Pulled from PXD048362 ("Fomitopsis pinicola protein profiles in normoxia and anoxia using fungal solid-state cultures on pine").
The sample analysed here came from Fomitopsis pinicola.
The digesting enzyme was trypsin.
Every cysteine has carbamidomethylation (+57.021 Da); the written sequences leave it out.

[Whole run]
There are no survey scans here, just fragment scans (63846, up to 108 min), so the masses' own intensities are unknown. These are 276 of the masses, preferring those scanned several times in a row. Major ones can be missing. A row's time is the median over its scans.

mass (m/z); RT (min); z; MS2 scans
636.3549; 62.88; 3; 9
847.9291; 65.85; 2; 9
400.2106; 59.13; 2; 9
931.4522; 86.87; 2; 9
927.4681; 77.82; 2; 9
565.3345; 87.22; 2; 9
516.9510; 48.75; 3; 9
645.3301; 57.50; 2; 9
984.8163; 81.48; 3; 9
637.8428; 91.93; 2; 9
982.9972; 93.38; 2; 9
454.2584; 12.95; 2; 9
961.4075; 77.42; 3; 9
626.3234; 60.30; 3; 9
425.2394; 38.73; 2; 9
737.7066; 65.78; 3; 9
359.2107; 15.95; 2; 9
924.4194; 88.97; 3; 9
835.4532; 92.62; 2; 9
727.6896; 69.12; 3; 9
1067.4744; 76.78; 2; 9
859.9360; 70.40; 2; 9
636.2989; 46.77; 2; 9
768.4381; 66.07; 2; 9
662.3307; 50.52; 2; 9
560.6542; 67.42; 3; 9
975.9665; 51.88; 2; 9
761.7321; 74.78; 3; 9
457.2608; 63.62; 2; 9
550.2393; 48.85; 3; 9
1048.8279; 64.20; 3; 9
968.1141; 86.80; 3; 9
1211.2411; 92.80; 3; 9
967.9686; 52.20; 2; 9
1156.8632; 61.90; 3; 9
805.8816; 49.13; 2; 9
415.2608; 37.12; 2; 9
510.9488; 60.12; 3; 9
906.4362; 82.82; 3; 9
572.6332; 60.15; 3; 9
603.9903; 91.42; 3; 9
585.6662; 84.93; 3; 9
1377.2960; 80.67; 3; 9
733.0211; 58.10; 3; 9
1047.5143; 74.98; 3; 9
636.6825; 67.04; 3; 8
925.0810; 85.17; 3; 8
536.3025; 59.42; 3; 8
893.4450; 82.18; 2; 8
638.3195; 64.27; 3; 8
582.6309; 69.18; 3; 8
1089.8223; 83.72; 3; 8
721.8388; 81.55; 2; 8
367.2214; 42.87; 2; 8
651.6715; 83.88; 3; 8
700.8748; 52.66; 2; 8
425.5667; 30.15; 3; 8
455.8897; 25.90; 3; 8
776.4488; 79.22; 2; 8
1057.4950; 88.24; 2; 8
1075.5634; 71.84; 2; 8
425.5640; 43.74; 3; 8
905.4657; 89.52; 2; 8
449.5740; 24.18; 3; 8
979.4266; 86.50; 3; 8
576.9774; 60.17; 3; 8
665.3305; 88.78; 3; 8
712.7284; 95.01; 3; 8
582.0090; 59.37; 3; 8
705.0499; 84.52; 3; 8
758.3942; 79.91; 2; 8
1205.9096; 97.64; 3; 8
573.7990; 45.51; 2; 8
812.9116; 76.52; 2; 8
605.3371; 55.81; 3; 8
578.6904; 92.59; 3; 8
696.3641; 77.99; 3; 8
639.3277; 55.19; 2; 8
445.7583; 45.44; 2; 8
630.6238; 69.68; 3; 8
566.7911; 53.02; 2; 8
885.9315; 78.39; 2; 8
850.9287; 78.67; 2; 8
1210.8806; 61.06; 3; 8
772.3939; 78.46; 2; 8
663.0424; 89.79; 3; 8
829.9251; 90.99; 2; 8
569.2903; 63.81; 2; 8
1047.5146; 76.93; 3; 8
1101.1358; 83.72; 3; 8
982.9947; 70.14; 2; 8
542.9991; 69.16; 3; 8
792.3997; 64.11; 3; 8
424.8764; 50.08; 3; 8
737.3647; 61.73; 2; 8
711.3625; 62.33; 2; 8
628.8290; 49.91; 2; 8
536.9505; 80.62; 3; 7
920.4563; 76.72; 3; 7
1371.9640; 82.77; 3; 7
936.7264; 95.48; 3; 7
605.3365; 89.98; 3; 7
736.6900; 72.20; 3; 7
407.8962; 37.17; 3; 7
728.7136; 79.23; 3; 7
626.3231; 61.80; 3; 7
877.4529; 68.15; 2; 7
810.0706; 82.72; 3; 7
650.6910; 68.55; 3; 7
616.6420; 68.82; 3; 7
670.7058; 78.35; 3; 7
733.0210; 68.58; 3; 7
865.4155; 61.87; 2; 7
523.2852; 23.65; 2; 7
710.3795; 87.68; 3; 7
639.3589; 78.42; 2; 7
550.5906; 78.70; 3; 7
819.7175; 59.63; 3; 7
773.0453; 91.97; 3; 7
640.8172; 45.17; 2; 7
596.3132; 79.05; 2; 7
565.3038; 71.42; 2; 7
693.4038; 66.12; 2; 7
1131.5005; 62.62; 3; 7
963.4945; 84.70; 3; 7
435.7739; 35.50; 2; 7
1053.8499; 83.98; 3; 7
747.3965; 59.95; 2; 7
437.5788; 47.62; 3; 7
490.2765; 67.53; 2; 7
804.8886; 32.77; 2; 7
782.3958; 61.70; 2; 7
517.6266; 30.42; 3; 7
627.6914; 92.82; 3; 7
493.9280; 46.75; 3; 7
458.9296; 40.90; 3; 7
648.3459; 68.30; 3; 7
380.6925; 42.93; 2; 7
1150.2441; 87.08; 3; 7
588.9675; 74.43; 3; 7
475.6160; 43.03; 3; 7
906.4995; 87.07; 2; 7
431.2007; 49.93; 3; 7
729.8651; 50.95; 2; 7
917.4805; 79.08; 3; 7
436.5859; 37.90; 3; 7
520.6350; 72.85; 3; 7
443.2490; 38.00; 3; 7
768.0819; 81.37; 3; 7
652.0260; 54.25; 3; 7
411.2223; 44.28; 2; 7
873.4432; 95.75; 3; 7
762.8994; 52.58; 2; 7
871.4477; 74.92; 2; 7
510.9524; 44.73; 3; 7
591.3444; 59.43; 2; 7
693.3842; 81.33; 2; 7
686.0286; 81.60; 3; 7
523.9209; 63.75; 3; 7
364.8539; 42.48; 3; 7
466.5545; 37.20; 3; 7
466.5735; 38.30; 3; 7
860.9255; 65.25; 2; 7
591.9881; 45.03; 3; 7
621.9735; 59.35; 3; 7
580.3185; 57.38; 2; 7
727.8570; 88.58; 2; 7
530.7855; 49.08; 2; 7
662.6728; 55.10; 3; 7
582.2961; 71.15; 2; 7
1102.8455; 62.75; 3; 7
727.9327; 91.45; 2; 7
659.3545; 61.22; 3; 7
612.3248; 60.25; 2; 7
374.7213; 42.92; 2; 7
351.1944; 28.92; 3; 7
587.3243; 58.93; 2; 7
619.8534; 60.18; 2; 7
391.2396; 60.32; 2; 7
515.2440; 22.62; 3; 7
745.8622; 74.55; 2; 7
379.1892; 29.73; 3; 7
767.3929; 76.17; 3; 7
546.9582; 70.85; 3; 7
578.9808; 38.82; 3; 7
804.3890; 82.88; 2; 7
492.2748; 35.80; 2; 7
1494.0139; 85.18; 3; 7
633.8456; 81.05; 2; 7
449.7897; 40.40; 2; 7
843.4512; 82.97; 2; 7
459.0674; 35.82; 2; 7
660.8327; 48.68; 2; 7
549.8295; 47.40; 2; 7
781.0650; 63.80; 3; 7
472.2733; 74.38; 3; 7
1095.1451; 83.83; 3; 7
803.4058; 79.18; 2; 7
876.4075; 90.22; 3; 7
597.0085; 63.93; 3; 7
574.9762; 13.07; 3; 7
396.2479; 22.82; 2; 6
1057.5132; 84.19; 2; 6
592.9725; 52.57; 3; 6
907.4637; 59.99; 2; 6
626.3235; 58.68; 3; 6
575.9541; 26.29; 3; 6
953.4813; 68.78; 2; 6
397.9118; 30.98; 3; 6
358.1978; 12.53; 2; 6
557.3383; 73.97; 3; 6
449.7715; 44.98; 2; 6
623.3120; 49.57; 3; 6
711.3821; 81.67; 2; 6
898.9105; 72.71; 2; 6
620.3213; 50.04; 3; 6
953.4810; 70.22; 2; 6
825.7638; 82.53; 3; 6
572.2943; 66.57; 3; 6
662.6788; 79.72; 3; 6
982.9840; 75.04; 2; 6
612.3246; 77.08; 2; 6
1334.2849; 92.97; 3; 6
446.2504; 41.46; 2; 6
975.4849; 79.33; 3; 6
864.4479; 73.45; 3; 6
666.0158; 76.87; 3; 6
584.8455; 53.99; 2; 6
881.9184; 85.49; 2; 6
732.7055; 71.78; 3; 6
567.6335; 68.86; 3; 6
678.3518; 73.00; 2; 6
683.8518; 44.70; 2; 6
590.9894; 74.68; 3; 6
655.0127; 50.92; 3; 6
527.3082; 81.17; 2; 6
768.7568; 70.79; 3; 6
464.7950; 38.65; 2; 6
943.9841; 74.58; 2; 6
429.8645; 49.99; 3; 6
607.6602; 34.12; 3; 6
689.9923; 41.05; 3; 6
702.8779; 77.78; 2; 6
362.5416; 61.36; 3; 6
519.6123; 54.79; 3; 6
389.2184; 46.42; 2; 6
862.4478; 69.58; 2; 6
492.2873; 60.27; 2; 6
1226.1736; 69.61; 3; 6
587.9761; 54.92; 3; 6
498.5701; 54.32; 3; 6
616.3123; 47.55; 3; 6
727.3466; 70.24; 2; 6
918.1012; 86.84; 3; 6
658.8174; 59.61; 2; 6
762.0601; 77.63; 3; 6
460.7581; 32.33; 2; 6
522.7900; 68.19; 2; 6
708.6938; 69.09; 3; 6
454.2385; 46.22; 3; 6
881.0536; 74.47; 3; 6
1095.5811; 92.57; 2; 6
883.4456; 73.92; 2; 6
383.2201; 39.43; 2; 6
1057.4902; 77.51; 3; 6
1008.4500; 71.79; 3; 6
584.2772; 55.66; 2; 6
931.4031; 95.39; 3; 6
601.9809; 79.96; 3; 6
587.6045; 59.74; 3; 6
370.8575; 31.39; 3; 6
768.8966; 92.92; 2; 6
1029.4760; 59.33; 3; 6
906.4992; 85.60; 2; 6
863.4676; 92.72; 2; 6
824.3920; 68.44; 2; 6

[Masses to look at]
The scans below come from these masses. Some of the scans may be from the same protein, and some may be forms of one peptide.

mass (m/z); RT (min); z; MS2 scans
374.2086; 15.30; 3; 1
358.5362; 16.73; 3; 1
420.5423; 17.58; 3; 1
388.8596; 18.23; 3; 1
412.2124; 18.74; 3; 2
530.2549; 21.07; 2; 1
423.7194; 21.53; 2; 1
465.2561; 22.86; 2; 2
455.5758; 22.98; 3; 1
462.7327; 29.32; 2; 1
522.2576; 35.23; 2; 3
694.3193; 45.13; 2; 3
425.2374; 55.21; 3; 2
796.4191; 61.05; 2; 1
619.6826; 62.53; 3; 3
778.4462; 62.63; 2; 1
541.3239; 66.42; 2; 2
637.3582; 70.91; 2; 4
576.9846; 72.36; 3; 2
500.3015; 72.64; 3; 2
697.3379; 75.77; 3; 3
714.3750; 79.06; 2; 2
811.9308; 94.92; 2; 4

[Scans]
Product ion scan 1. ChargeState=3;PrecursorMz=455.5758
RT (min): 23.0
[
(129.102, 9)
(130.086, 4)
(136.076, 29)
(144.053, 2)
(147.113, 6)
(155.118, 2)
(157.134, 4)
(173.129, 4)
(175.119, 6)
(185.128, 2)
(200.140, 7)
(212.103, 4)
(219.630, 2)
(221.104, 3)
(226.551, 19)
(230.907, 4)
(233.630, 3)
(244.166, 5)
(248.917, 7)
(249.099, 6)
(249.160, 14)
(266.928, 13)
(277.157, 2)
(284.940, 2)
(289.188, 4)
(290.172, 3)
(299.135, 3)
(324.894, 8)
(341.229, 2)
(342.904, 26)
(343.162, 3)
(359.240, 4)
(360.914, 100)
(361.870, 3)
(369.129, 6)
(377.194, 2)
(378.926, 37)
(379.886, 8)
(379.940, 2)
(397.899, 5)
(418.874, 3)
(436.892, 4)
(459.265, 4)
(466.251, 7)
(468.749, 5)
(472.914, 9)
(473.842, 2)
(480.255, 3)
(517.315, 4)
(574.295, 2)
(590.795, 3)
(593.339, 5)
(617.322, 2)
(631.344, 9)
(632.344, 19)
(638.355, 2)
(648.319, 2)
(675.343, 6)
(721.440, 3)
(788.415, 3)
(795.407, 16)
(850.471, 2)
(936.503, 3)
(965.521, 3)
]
Likeliest peptide: LATNDEKLYAAR
Certainty: 0.75
Alternatives: anything else (prob. 0.25)
From: Nucleoporin Nup133/Nup155-like C-terminal domain-containing protein (FOMPIDRAFT_1061291, S8E019, Fomitopsis schrenkii), if the peptide is right
Labelled peaks:
175.119 → y1
480.255 → y4
593.339 → y5
721.440 → y6
850.471 → y7
965.521 → y8
590.795 → y10²⁺
185.128 → b2
617.322 → y11-H2O²⁺
157.134 → a2
136.076 → imm. Y
Probably mixed in: TRAHLLTDNLGR/3 at m/z 456.26, with y4 459.265, b4 466.251, y5 574.295, y6 675.343

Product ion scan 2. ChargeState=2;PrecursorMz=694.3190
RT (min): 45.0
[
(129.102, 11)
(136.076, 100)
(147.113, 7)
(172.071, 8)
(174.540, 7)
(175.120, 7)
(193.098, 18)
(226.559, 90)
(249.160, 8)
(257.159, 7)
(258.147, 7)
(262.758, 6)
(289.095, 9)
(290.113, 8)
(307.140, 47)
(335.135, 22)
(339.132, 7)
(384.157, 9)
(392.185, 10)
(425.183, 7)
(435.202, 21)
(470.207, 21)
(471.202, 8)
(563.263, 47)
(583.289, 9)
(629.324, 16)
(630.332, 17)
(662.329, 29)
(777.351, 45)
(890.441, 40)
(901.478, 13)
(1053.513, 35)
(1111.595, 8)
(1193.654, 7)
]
Likeliest peptide: GGGYYLDVGACQK
Certainty: 0.99
From: FAD/NAD-binding domain-containing protein (FOMPIDRAFT_143501, S8F254, Fomitopsis schrenkii)
Labelled peaks:
147.113 → y1
435.202 → y3
563.263 → y5
662.329 → y6
777.351 → y7
890.441 → y8
1053.513 → y9
172.071 → b3
335.135 → b4
129.102 → y1-H2O
257.159 → y2-H2O
258.147 → y2-NH3
307.140 → a4
289.095 → int(CQ)
384.157 → int(GYY)
392.185 → int(YLD)
136.076 → imm. Y

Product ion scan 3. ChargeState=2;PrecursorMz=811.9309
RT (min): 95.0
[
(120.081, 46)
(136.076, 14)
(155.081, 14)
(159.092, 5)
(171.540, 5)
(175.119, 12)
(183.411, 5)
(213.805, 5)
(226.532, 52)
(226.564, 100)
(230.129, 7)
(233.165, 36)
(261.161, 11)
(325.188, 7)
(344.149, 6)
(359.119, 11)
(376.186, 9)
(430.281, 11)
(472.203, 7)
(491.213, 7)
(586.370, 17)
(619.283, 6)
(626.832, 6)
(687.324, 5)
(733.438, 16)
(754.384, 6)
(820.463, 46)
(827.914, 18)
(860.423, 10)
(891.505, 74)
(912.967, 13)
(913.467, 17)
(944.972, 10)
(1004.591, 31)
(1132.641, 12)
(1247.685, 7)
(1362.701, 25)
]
Likeliest peptide: FLDDQLASFGVAGLR[Methyl]
Certainty: 0.25
Alternatives: anything else (prob. 0.75)
From: FAD/NAD-binding domain-containing protein (FOMPIDRAFT_143501, S8F254, Fomitopsis schrenkii), if the peptide is right
Labelled peaks:
430.281 → y4
586.370 → y6
733.438 → y7
820.463 → y8
891.505 → y9
1004.591 → y10
1132.641 → y11
1247.685 → y12
1362.701 → y13
261.161 → b2
376.186 → b3
491.213 → b4
619.283 → b5
233.165 → a2
359.119 → int(DDQ)
472.203 → int(LDDQ)
120.081 → imm. F

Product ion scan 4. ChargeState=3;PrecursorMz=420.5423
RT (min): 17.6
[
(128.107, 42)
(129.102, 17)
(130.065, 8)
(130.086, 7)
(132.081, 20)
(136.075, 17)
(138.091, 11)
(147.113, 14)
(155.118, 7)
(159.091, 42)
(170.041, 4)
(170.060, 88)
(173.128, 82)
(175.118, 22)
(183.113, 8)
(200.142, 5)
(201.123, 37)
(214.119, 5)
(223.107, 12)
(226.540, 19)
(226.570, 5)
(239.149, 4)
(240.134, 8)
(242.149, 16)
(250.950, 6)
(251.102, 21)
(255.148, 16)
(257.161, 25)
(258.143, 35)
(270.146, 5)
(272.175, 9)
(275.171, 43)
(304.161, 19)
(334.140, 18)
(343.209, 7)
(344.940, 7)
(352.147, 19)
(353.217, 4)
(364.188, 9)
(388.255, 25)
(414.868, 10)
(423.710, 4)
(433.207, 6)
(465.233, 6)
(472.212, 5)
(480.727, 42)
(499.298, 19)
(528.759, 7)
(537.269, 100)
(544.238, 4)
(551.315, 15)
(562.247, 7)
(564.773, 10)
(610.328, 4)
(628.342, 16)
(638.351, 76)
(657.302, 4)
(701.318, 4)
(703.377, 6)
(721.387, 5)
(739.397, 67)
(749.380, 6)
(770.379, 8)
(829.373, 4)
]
Likeliest peptide: WLNQREEER
Certainty: 0.99
From: FAD/NAD-binding domain-containing protein (FOMPIDRAFT_143501, S8F254, Fomitopsis schrenkii)
Labelled peaks:
175.118 → y1
304.161 → y2
433.207 → y3
562.247 → y4
423.710 → y6²⁺
480.727 → y7²⁺
537.269 → y8²⁺
544.238 → y4-H2O
701.318 → y5-NH3
829.373 → y6-NH3
472.212 → y7-NH3²⁺
528.759 → y8-NH3²⁺
272.175 → a2
414.868 → parent-NH3³⁺
159.091 → imm. W

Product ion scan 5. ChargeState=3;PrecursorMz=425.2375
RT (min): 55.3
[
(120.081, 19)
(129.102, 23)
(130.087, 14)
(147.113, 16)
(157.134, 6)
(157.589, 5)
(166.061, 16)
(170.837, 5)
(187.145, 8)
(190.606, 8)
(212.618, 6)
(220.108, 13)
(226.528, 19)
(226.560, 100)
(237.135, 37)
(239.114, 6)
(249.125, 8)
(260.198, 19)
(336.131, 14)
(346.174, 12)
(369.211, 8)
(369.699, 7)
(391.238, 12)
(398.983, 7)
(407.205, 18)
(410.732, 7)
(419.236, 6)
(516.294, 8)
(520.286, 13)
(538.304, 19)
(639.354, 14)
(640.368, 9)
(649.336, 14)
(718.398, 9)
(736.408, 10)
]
Likeliest peptide: VHTSLPTFMLK
Certainty: 0.99
From: FAD/NAD-binding domain-containing protein (FOMPIDRAFT_143501, S8F254, Fomitopsis schrenkii)
Labelled peaks:
147.113 → y1
260.198 → y2
391.238 → y3
639.354 → y5
237.135 → b2
538.304 → b5
736.408 → b7
129.102 → y1-H2O
130.087 → y1-NH3
407.205 → b4-H2O
520.286 → b5-H2O
718.398 → b7-H2O
419.236 → parent-H2O³⁺
239.114 → int(HT)
249.125 → int(TF)
120.081 → imm. F

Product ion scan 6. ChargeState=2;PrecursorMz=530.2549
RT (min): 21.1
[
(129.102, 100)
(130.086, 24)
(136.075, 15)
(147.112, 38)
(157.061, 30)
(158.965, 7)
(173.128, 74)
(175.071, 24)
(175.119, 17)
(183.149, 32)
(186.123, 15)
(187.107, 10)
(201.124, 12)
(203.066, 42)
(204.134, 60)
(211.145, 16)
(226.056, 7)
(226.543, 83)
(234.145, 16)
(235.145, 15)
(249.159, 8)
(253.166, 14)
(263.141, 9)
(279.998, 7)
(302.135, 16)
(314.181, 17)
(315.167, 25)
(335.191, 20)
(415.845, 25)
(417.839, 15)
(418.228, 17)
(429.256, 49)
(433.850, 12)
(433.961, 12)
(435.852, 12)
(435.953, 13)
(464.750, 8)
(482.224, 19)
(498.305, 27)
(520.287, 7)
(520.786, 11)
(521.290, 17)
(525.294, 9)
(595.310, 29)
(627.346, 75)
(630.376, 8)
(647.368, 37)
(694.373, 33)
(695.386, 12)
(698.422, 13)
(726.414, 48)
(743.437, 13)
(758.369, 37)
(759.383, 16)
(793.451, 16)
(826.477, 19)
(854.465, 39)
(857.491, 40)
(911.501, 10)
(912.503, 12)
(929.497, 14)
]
Likeliest peptide: SDVYIM[Oxidation]STK
Certainty: 0.99
From: FAD/NAD-binding domain-containing protein (FOMPIDRAFT_143501, S8F254, Fomitopsis schrenkii)
Labelled peaks:
147.112 → y1
335.191 → y3
482.224 → y4
595.310 → y5
758.369 → y6
203.066 → b2
302.135 → b3
129.102 → y1-H2O
130.086 → y1-NH3
418.228 → y4-CH4SO
694.373 → y6-CH4SO
175.071 → a2
136.075 → imm. Y

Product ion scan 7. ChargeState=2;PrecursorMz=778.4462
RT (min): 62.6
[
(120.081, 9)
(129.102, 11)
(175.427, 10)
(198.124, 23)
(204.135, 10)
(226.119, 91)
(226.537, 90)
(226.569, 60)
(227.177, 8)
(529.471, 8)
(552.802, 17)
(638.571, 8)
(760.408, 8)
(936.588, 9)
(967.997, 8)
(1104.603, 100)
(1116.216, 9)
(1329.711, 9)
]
Likeliest peptide: LLPQPGYVNSVALGK
Certainty: 0.60
Alternatives: anything else (prob. 0.40)
From: Nucleoporin Nup133/Nup155-like C-terminal domain-containing protein (FOMPIDRAFT_1061291, S8E019, Fomitopsis schrenkii), if the peptide is right
Labelled peaks:
204.135 → y2
1104.603 → y11
552.802 → y11²⁺
1329.711 → y13
227.177 → b2
129.102 → y1-H2O

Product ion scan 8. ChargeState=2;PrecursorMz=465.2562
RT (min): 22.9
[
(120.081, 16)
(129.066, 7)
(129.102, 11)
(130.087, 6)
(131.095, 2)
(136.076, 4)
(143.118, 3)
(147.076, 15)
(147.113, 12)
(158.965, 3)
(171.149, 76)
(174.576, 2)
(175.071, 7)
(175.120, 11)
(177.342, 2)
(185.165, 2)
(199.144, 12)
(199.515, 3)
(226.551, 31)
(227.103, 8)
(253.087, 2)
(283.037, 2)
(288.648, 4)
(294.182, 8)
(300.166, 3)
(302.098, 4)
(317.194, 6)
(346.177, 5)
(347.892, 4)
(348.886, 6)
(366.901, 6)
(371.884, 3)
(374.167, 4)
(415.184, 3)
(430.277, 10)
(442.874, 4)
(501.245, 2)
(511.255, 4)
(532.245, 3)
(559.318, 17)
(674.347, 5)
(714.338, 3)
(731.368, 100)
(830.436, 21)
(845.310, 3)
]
Likeliest peptide: VVGDEIAAR
Certainty: 0.99
From: FAD/NAD-binding domain-containing protein (FOMPIDRAFT_143501, S8F254, Fomitopsis schrenkii)
Labelled peaks:
175.120 → y1
317.194 → y3
430.277 → y4
559.318 → y5
674.347 → y6
731.368 → y7
830.436 → y8
199.144 → b2
300.166 → y3-NH3
714.338 → y7-NH3
171.149 → a2
302.098 → int(GDE)
415.184 → int(GDEI)

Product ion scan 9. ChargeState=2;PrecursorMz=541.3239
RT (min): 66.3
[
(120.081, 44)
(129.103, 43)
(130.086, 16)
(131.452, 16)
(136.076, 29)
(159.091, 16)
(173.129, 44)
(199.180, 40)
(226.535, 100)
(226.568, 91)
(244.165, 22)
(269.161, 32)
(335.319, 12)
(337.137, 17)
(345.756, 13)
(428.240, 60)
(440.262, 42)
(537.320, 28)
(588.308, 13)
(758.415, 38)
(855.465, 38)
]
Likeliest peptide: ILPGLWSAPK
Certainty: 0.75
Alternatives: IIPGLWSAPK (prob. 0.15)
The sequence fits with Ile and with Leu.
From: Nucleoporin Nup133/Nup155-like C-terminal domain-containing protein (FOMPIDRAFT_1061291, S8E019, Fomitopsis schrenkii)
Labelled peaks for the leading candidate:
244.165 → y2
588.308 → y5
758.415 → y7
855.465 → y8
428.240 → y8²⁺
129.103 → y1-H2O
130.086 → y1-NH3
199.180 → a2
159.091 → imm. W

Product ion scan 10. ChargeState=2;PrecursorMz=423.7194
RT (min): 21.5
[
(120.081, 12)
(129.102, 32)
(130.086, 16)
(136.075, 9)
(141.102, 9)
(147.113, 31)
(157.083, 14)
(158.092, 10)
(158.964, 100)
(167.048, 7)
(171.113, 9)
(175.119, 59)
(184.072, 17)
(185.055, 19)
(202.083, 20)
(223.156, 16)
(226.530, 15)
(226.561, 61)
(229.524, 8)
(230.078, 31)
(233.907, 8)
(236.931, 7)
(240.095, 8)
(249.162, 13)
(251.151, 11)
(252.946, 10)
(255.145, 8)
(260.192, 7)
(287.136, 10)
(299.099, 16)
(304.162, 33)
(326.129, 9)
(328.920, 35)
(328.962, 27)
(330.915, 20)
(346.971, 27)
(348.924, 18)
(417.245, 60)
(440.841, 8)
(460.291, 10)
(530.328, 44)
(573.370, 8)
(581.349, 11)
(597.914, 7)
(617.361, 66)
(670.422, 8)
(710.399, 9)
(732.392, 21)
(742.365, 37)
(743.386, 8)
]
Likeliest peptide: NDSLIER
Certainty: 0.99
From: FAD/NAD-binding domain-containing protein (FOMPIDRAFT_143501, S8F254, Fomitopsis schrenkii)
Labelled peaks:
175.119 → y1
304.162 → y2
417.245 → y3
530.328 → y4
617.361 → y5
732.392 → y6
230.078 → b2
158.092 → y1-NH3
287.136 → y2-NH3
299.099 → b3-H2O
202.083 → a2

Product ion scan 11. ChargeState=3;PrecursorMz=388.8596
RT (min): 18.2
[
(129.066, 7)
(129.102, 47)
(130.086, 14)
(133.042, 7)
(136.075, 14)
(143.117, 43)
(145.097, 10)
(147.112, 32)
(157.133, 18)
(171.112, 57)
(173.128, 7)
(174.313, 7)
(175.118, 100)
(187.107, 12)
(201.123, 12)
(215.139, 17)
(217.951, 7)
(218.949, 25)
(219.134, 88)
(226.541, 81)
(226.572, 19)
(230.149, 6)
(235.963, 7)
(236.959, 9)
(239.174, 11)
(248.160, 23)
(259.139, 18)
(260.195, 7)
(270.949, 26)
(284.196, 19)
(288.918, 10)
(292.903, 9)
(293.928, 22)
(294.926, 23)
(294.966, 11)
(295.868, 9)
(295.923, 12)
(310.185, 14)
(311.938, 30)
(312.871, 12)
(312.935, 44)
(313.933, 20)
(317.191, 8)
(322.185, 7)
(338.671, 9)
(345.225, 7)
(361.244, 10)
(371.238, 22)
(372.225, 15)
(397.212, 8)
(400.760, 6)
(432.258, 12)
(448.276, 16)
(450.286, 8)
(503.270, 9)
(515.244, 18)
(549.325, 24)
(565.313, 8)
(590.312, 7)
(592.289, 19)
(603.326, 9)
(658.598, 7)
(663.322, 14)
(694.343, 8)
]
Likeliest peptide: QQDVEDKFR
Certainty: 0.90
From: Nucleoporin Nup133/Nup155-like C-terminal domain-containing protein (FOMPIDRAFT_1061291, S8E019, Fomitopsis schrenkii)
Labelled peaks:
175.118 → y1
322.185 → y2
450.286 → y3
565.313 → y4
694.343 → y5
397.212 → y6²⁺
338.671 → y5-H2O²⁺
Probably mixed in: AKEDAVTSLTK/3 at m/z 388.22, with y1 147.112, y2 248.160, y3 361.244, y4 448.276, b5 515.244, y5 549.325

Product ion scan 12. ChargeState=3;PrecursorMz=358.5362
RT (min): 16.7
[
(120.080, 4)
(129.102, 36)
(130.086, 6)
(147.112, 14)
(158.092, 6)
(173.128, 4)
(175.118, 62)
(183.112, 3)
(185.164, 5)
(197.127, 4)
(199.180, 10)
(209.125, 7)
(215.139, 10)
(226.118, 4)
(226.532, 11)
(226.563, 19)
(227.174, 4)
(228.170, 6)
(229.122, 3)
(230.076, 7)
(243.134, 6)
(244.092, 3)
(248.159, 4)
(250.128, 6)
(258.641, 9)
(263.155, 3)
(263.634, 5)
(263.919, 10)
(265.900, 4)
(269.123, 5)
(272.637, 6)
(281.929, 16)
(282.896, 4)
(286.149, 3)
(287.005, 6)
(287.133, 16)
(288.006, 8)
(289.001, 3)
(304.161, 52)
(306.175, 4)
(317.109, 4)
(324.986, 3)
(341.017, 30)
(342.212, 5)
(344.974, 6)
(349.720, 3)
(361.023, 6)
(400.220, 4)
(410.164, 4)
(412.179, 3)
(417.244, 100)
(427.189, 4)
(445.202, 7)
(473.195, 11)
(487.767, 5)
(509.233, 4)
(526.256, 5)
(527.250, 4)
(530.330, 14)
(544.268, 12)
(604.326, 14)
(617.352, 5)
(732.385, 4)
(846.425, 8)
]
Relative to scan 10, this peptide measures about 227.16 Da heavier. Recurring here: that scan's y1, y2, y3, y4, y5 and y6.
Likeliest peptide: VKNDSLIER
Certainty: 0.99
From: FAD/NAD-binding domain-containing protein (FOMPIDRAFT_143501, S8F254, Fomitopsis schrenkii)
Labelled peaks:
175.118 → y1
304.161 → y2
417.244 → y3
209.125 → y3²⁺
530.330 → y4
617.352 → y5
732.385 → y6
846.425 → y7
487.767 → y8²⁺
228.170 → b2
342.212 → b3
229.122 → b4²⁺
544.268 → b5
272.637 → b5²⁺
158.092 → y1-NH3
286.149 → y2-H2O
287.133 → y2-NH3
400.220 → y3-NH3
526.256 → b5-H2O
527.250 → b5-NH3
263.634 → b5-H2O²⁺
199.180 → int(LI-CO)
215.139 → int(IE-CO)
227.174 → int(LI)
230.076 → int(ND)
243.134 → int(IE)
317.109 → int(NDS)
445.202 → int(KNDS)

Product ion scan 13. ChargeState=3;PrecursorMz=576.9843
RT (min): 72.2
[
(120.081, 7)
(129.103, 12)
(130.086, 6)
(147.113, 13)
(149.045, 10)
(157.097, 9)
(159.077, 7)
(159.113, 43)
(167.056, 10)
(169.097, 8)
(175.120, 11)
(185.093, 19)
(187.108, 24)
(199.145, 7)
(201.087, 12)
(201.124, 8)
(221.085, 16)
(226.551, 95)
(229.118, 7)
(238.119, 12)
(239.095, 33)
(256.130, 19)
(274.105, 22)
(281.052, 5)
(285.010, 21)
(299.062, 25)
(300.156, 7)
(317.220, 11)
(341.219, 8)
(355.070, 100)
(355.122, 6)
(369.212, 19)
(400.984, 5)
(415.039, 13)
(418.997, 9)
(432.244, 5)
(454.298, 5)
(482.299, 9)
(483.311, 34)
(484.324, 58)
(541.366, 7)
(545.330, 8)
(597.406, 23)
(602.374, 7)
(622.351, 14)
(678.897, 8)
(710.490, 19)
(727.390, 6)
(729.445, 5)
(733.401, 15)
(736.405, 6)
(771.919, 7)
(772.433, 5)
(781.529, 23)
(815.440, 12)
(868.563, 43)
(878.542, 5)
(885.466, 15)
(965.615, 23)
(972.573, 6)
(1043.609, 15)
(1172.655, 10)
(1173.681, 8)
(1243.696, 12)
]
Likeliest peptide: VSADIAEADKAILDGLK
Certainty: 0.99
From: FAD/NAD-binding domain-containing protein (FOMPIDRAFT_143501, S8F254, Fomitopsis schrenkii)
Labelled peaks:
147.113 → y1
317.220 → y3
159.113 → y3²⁺
432.244 → y4
545.330 → y5
729.445 → y7
972.573 → y9
1043.609 → y10
1172.655 → y11
1243.696 → y12
622.351 → y12²⁺
678.897 → y13²⁺
736.405 → y14²⁺
771.919 → y15²⁺
815.440 → y16²⁺
187.108 → b2
129.103 → y1-H2O
130.086 → y1-NH3
727.390 → y14-H2O²⁺
169.097 → b2-H2O
274.105 → int(SAD)
300.156 → int(ADI)
Probably mixed in: SVPSALIPLVR/2 at m/z 576.36, with y1 175.120, y4 484.324, y5 597.406, y6 710.490, y7 781.529, y8 868.563, b9 878.542, y9 965.615

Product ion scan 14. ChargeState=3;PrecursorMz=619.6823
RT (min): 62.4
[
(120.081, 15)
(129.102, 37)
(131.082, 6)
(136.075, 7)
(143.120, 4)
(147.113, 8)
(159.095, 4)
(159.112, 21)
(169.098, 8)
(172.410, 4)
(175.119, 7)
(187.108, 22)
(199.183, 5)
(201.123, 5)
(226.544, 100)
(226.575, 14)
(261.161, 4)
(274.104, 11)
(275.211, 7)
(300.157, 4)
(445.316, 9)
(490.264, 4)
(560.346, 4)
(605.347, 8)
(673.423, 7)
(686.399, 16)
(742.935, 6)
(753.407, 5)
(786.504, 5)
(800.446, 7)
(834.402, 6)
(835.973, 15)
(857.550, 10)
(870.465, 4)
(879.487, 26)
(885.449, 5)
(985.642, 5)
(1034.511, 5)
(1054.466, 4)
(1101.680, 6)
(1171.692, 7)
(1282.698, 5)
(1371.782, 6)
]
Compared with scan 13, this peptide measures about 128.09 Da heavier. The peaks in common include that scan's b2 and y1. Shifted by that mass: that scan's y3 to 445.316 (y4 here), y4 to 560.346 (y5 here), y5 to 673.423 (y6 here), y7 to 857.550 (y8 here), y10 to 1171.692 (y11 here).
Likeliest peptide: VSADIAEADKAILDGLKK
Certainty: 0.99
From: FAD/NAD-binding domain-containing protein (FOMPIDRAFT_143501, S8F254, Fomitopsis schrenkii)
Labelled peaks:
147.113 → y1
275.211 → y2
445.316 → y4
560.346 → y5
673.423 → y6
786.504 → y7
857.550 → y8
985.642 → y9
1171.692 → y11
1371.782 → y13
686.399 → y13²⁺
742.935 → y14²⁺
800.446 → y15²⁺
835.973 → y16²⁺
879.487 → y17²⁺
187.108 → b2
129.102 → y1-H2O
870.465 → y17-H2O²⁺
169.098 → b2-H2O
159.112 → a2
274.104 → int(SAD)
300.157 → int(ADI)

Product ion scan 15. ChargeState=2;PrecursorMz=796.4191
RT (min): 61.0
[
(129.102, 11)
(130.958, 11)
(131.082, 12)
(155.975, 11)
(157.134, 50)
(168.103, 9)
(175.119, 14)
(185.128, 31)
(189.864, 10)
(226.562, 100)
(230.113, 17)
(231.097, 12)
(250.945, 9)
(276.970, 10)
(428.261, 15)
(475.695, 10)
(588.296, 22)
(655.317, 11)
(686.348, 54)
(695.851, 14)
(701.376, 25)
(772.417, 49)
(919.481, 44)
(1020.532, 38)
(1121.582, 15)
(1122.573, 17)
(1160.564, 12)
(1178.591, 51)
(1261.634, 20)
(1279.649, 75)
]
Likeliest peptide: ALQTGTTFALCGPVR
Certainty: 0.99
From: 40S ribosomal protein S21 (FOMPIDRAFT_1027030, S8FYR8, Fomitopsis schrenkii)
Labelled peaks:
175.119 → y1
428.261 → y4
588.296 → y5
701.376 → y6
772.417 → y7
919.481 → y8
1020.532 → y9
1121.582 → y10
1178.591 → y11
1279.649 → y12
185.128 → b2
1261.634 → y12-H2O
695.851 → y13-NH3²⁺
157.134 → a2
230.113 → int(QT)

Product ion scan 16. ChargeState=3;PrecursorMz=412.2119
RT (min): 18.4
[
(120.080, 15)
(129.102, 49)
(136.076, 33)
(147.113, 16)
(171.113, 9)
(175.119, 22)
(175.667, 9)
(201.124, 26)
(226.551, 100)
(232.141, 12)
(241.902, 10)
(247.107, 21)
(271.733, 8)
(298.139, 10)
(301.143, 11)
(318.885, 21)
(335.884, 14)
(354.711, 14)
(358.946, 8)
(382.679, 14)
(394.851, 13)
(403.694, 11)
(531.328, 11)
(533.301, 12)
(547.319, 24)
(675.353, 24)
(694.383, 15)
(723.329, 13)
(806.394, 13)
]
Likeliest peptide: LSDLMGSNNKR
Certainty: 0.90
From: Nucleoporin Nup133/Nup155-like C-terminal domain-containing protein (FOMPIDRAFT_1061291, S8E019, Fomitopsis schrenkii)
Labelled peaks:
175.119 → y1
675.353 → y6
806.394 → y7
201.124 → b2
298.139 → b3-H2O

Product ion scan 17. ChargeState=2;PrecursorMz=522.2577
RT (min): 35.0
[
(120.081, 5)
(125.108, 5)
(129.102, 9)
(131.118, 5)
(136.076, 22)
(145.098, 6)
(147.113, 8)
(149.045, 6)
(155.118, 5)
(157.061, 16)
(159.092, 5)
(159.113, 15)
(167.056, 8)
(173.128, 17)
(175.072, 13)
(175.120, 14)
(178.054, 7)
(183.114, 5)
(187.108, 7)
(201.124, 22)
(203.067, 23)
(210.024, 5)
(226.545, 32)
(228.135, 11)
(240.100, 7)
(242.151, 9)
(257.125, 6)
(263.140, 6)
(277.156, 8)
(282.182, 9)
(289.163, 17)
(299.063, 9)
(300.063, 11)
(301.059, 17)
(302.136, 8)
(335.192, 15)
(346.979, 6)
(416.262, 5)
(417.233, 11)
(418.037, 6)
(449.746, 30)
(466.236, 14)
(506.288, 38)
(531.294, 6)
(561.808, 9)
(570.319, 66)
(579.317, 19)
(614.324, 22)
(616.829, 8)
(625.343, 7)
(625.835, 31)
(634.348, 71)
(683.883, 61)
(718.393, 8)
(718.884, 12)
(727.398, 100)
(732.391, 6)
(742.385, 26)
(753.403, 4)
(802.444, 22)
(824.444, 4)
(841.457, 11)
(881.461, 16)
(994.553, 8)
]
Relative to scan 6, this peptide measures about 15.99 Da lighter. The peaks in common include scan 6's b2, b3, y1 and y3. Shifted by that mass: that scan's y4 to 466.236, y5 to 579.317, y6 to 742.385.
Likeliest peptide: SDVYIMSTK
Certainty: 0.99
From: FAD/NAD-binding domain-containing protein (FOMPIDRAFT_143501, S8F254, Fomitopsis schrenkii)
Labelled peaks:
147.113 → y1
335.192 → y3
466.236 → y4
579.317 → y5
742.385 → y6
841.457 → y7
203.067 → b2
302.136 → b3
129.102 → y1-H2O
175.072 → a2
136.076 → imm. Y

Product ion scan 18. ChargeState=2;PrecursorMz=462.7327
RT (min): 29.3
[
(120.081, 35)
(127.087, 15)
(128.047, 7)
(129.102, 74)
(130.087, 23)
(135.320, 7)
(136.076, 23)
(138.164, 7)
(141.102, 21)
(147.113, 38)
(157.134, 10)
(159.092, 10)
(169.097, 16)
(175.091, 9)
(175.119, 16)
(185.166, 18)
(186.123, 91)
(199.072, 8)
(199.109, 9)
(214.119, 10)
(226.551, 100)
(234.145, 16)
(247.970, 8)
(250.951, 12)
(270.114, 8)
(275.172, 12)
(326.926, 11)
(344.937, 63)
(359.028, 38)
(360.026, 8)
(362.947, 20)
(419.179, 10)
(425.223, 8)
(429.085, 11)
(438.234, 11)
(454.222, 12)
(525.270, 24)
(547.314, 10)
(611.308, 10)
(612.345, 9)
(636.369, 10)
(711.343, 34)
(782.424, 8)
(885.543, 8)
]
Likeliest peptide: NVWSYQK
Certainty: 0.99
From: 40S ribosomal protein S21 (FOMPIDRAFT_1027030, S8FYR8, Fomitopsis schrenkii)
Labelled peaks:
147.113 → y1
275.172 → y2
438.234 → y3
525.270 → y4
711.343 → y5
214.119 → b2
129.102 → y1-H2O
130.087 → y1-NH3
186.123 → a2
454.222 → parent-NH3²⁺
136.076 → imm. Y
159.092 → imm. W

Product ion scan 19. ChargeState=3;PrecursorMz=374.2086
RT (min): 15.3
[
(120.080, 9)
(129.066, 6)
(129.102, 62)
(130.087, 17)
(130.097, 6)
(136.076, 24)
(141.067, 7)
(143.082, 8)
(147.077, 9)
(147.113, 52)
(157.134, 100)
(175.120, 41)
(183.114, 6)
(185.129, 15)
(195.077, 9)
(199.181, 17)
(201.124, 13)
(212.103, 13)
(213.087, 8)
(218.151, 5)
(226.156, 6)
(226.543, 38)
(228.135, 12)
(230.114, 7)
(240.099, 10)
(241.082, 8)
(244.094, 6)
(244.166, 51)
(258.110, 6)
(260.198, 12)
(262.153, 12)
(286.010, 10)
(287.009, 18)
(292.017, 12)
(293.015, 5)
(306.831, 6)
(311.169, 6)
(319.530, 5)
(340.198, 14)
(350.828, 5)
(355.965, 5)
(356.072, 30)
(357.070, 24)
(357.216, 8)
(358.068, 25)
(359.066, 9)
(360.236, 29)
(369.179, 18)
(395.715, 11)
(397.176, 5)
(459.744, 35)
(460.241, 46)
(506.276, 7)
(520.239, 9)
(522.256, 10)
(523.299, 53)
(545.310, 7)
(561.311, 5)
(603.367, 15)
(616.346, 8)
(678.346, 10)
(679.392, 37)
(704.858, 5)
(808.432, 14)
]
Likeliest peptide: AIQEGVYGKR
Certainty: 0.99
From: FAD/NAD-binding domain-containing protein (FOMPIDRAFT_143501, S8F254, Fomitopsis schrenkii)
Labelled peaks:
175.120 → y1
360.236 → y3
523.299 → y4
262.153 → y4²⁺
679.392 → y6
340.198 → y6²⁺
808.432 → y7
185.129 → b2
506.276 → y4-NH3
395.715 → y7-H2O²⁺
459.744 → y8-H2O²⁺
460.241 → y8-NH3²⁺
157.134 → a2
136.076 → imm. Y

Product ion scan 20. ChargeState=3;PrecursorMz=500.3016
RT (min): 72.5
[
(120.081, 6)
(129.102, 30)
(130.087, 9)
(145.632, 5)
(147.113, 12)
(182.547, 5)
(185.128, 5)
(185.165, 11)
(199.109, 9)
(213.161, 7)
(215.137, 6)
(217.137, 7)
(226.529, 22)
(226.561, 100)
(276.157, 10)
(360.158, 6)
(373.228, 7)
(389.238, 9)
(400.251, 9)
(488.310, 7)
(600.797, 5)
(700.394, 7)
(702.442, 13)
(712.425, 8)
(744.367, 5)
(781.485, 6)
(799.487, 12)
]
Likeliest peptide: LKMLDVPTLVIEK
Certainty: 0.99
From: FAD/NAD-binding domain-containing protein (FOMPIDRAFT_143501, S8F254, Fomitopsis schrenkii)
Labelled peaks:
147.113 → y1
276.157 → y2
389.238 → y3
488.310 → y4
702.442 → y6
799.487 → y7
400.251 → y7²⁺
373.228 → b3
129.102 → y1-H2O
130.087 → y1-NH3
781.485 → y7-H2O
360.158 → int(MLD)

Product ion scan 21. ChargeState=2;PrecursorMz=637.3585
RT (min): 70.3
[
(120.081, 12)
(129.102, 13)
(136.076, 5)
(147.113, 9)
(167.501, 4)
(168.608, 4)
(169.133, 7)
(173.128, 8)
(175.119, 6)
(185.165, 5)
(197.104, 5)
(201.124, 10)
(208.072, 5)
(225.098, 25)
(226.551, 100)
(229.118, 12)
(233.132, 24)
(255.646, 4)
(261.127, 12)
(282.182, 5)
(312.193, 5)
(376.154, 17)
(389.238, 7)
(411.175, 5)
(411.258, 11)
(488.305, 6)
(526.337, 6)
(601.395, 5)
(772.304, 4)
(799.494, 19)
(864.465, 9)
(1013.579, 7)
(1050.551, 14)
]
Compared with scan 20, this peptide measures about 225.18 Da lighter. Recurring here: that scan's y1, y3, y4 and y7.
Likeliest peptide: M[Oxidation]LDVPTLVIEK
Certainty: 0.99
From: FAD/NAD-binding domain-containing protein (FOMPIDRAFT_143501, S8F254, Fomitopsis schrenkii)
Labelled peaks:
147.113 → y1
389.238 → y3
488.305 → y4
601.395 → y5
799.494 → y7
1013.579 → y9
261.127 → b2
376.154 → b3
129.102 → y1-H2O
233.132 → a2
312.193 → int(PTL)
411.258 → int(VPTL)

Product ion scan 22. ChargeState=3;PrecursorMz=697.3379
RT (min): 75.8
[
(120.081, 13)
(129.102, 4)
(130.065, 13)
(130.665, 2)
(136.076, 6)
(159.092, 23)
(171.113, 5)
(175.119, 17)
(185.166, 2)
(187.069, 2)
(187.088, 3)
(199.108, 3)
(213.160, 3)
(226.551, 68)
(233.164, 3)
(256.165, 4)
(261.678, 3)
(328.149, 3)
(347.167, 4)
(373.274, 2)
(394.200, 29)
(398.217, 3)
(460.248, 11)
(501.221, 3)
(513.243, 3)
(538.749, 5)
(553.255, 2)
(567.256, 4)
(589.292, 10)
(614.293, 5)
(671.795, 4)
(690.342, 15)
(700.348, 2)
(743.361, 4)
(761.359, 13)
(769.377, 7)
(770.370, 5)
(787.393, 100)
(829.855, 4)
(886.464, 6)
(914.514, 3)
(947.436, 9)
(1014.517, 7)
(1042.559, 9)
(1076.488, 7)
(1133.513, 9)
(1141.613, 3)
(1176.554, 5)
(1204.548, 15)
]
Likeliest peptide: IFHDTFWEGAVPTEIGDR
Certainty: 0.99
From: FAD/NAD-binding domain-containing protein (FOMPIDRAFT_143501, S8F254, Fomitopsis schrenkii)
Labelled peaks:
175.119 → y1
347.167 → y3
460.248 → y4
589.292 → y5
690.342 → y6
787.393 → y7
394.200 → y7²⁺
886.464 → y8
1014.517 → y10
398.217 → b3
513.243 → b4
614.293 → b5
761.359 → b6
947.436 → b7
1076.488 → b8
538.749 → b8²⁺
1133.513 → b9
567.256 → b9²⁺
1204.548 → b10
769.377 → y7-H2O
770.370 → y7-NH3
743.361 → b6-H2O
233.164 → a2
171.113 → int(AV)
187.069 → int(EG)
199.108 → int(PT)
328.149 → int(PTE)
120.081 → imm. F
159.092 → imm. W

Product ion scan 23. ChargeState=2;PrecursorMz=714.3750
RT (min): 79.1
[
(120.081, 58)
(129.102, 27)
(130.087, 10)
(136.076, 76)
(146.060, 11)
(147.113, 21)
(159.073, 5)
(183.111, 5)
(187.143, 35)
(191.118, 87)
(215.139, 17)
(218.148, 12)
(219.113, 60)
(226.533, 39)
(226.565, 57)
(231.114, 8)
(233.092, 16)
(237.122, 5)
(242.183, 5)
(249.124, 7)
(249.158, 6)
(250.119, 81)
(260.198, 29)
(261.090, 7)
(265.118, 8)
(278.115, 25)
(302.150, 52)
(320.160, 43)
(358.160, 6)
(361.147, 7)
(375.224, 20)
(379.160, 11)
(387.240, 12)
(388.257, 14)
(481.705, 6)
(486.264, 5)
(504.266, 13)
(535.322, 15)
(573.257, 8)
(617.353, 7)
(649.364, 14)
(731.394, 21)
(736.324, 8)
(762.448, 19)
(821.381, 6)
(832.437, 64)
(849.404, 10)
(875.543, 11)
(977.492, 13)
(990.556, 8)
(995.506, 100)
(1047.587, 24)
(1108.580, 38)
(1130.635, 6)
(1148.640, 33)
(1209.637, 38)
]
Likeliest peptide: AFTLYTNLEDLK
Certainty: 0.99
From: FAD/NAD-binding domain-containing protein (FOMPIDRAFT_143501, S8F254, Fomitopsis schrenkii)
Labelled peaks:
147.113 → y1
260.198 → y2
375.224 → y3
504.266 → y4
617.353 → y5
731.394 → y6
832.437 → y7
995.506 → y8
1108.580 → y9
1209.637 → y10
219.113 → b2
320.160 → b3
129.102 → y1-H2O
130.087 → y1-NH3
977.492 → y8-H2O
302.150 → b3-H2O
191.118 → a2
187.143 → int(TL-CO)
215.139 → int(TL)
231.114 → int(FT-H2O)
237.122 → int(YT-CO)
249.124 → int(FT)
265.118 → int(YT)
358.160 → int(LED)
120.081 → imm. F
136.076 → imm. Y
Probably mixed in: NYTGDILNFGLAK/2 at m/z 713.37, with y2 218.148, b2 278.115, b3 379.160, y4 388.257, y5 535.322, y6 649.364, y7 762.448, y10 1047.587

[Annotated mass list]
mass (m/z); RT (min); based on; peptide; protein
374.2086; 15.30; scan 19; AIQEGVYGKR; FAD/NAD-binding domain-containing protein (S8F254)
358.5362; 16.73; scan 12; VKNDSLIER; FAD/NAD-binding domain-containing protein (S8F254)
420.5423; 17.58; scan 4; WLNQREEER; FAD/NAD-binding domain-containing protein (S8F254)
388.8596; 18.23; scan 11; QQDVEDKFR; Nucleoporin Nup133/Nup155-like C-terminal domain-containing protein (S8E019)
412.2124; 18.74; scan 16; LSDLMGSNNKR; Nucleoporin Nup133/Nup155-like C-terminal domain-containing protein (S8E019)
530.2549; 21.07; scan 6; SDVYIM[Oxidation]STK; FAD/NAD-binding domain-containing protein (S8F254)
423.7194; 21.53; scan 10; NDSLIER; FAD/NAD-binding domain-containing protein (S8F254)
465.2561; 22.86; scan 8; VVGDEIAAR; FAD/NAD-binding domain-containing protein (S8F254)
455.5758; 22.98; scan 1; LATNDEKLYAAR (uncertain); Nucleoporin Nup133/Nup155-like C-terminal domain-containing protein (S8E019), if the peptide is right
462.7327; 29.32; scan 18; NVWSYQK; 40S ribosomal protein S21 (S8FYR8)
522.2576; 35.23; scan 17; SDVYIMSTK; FAD/NAD-binding domain-containing protein (S8F254)
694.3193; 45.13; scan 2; GGGYYLDVGACQK; FAD/NAD-binding domain-containing protein (S8F254)
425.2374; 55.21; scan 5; VHTSLPTFMLK; FAD/NAD-binding domain-containing protein (S8F254)
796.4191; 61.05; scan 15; ALQTGTTFALCGPVR; 40S ribosomal protein S21 (S8FYR8)
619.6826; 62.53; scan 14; VSADIAEADKAILDGLKK; FAD/NAD-binding domain-containing protein (S8F254)
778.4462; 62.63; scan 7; LLPQPGYVNSVALGK (uncertain); Nucleoporin Nup133/Nup155-like C-terminal domain-containing protein (S8E019), if the peptide is right
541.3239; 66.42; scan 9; ILPGLWSAPK (I or L uncertain); Nucleoporin Nup133/Nup155-like C-terminal domain-containing protein (S8E019)
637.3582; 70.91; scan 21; M[Oxidation]LDVPTLVIEK; FAD/NAD-binding domain-containing protein (S8F254)
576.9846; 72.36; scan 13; VSADIAEADKAILDGLK; FAD/NAD-binding domain-containing protein (S8F254)
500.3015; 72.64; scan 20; LKMLDVPTLVIEK; FAD/NAD-binding domain-containing protein (S8F254)
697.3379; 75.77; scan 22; IFHDTFWEGAVPTEIGDR; FAD/NAD-binding domain-containing protein (S8F254)
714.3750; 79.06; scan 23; AFTLYTNLEDLK; FAD/NAD-binding domain-containing protein (S8F254)
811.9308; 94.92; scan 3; FLDDQLASFGVAGLR[Methyl] (only a guess); FAD/NAD-binding domain-containing protein (S8F254), if the peptide is right

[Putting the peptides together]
- Scans 2, 4, 5, 6, 8, 10, 12, 13, 14, 17, 19, 20, 21, 22 and 23: 14 peptides of FAD/NAD-binding domain-containing protein (FOMPIDRAFT_143501, S8F254, Fomitopsis schrenkii). These scans cover residues 179-190, 209-217, 242-254, 421-429, 435-463, 469-486, 505-517, 525-533, 570-578 and 626-635 of its 638 residues. Scan 3 may belong here too.
- Scans 9, 11 and 16: 3 peptides of Nucleoporin Nup133/Nup155-like C-terminal domain-containing protein (FOMPIDRAFT_1061291, S8E019, Fomitopsis schrenkii). These scans cover residues 268-277, 617-627 and 797-805 of its 1197 residues. Scans 1 and 7 may belong here too.
- Scans 15 and 18: 2 peptides of 40S ribosomal protein S21 (FOMPIDRAFT_1027030, S8FYR8, Fomitopsis schrenkii). These scans cover residues 45-59 and 80-86 of its 86 residues.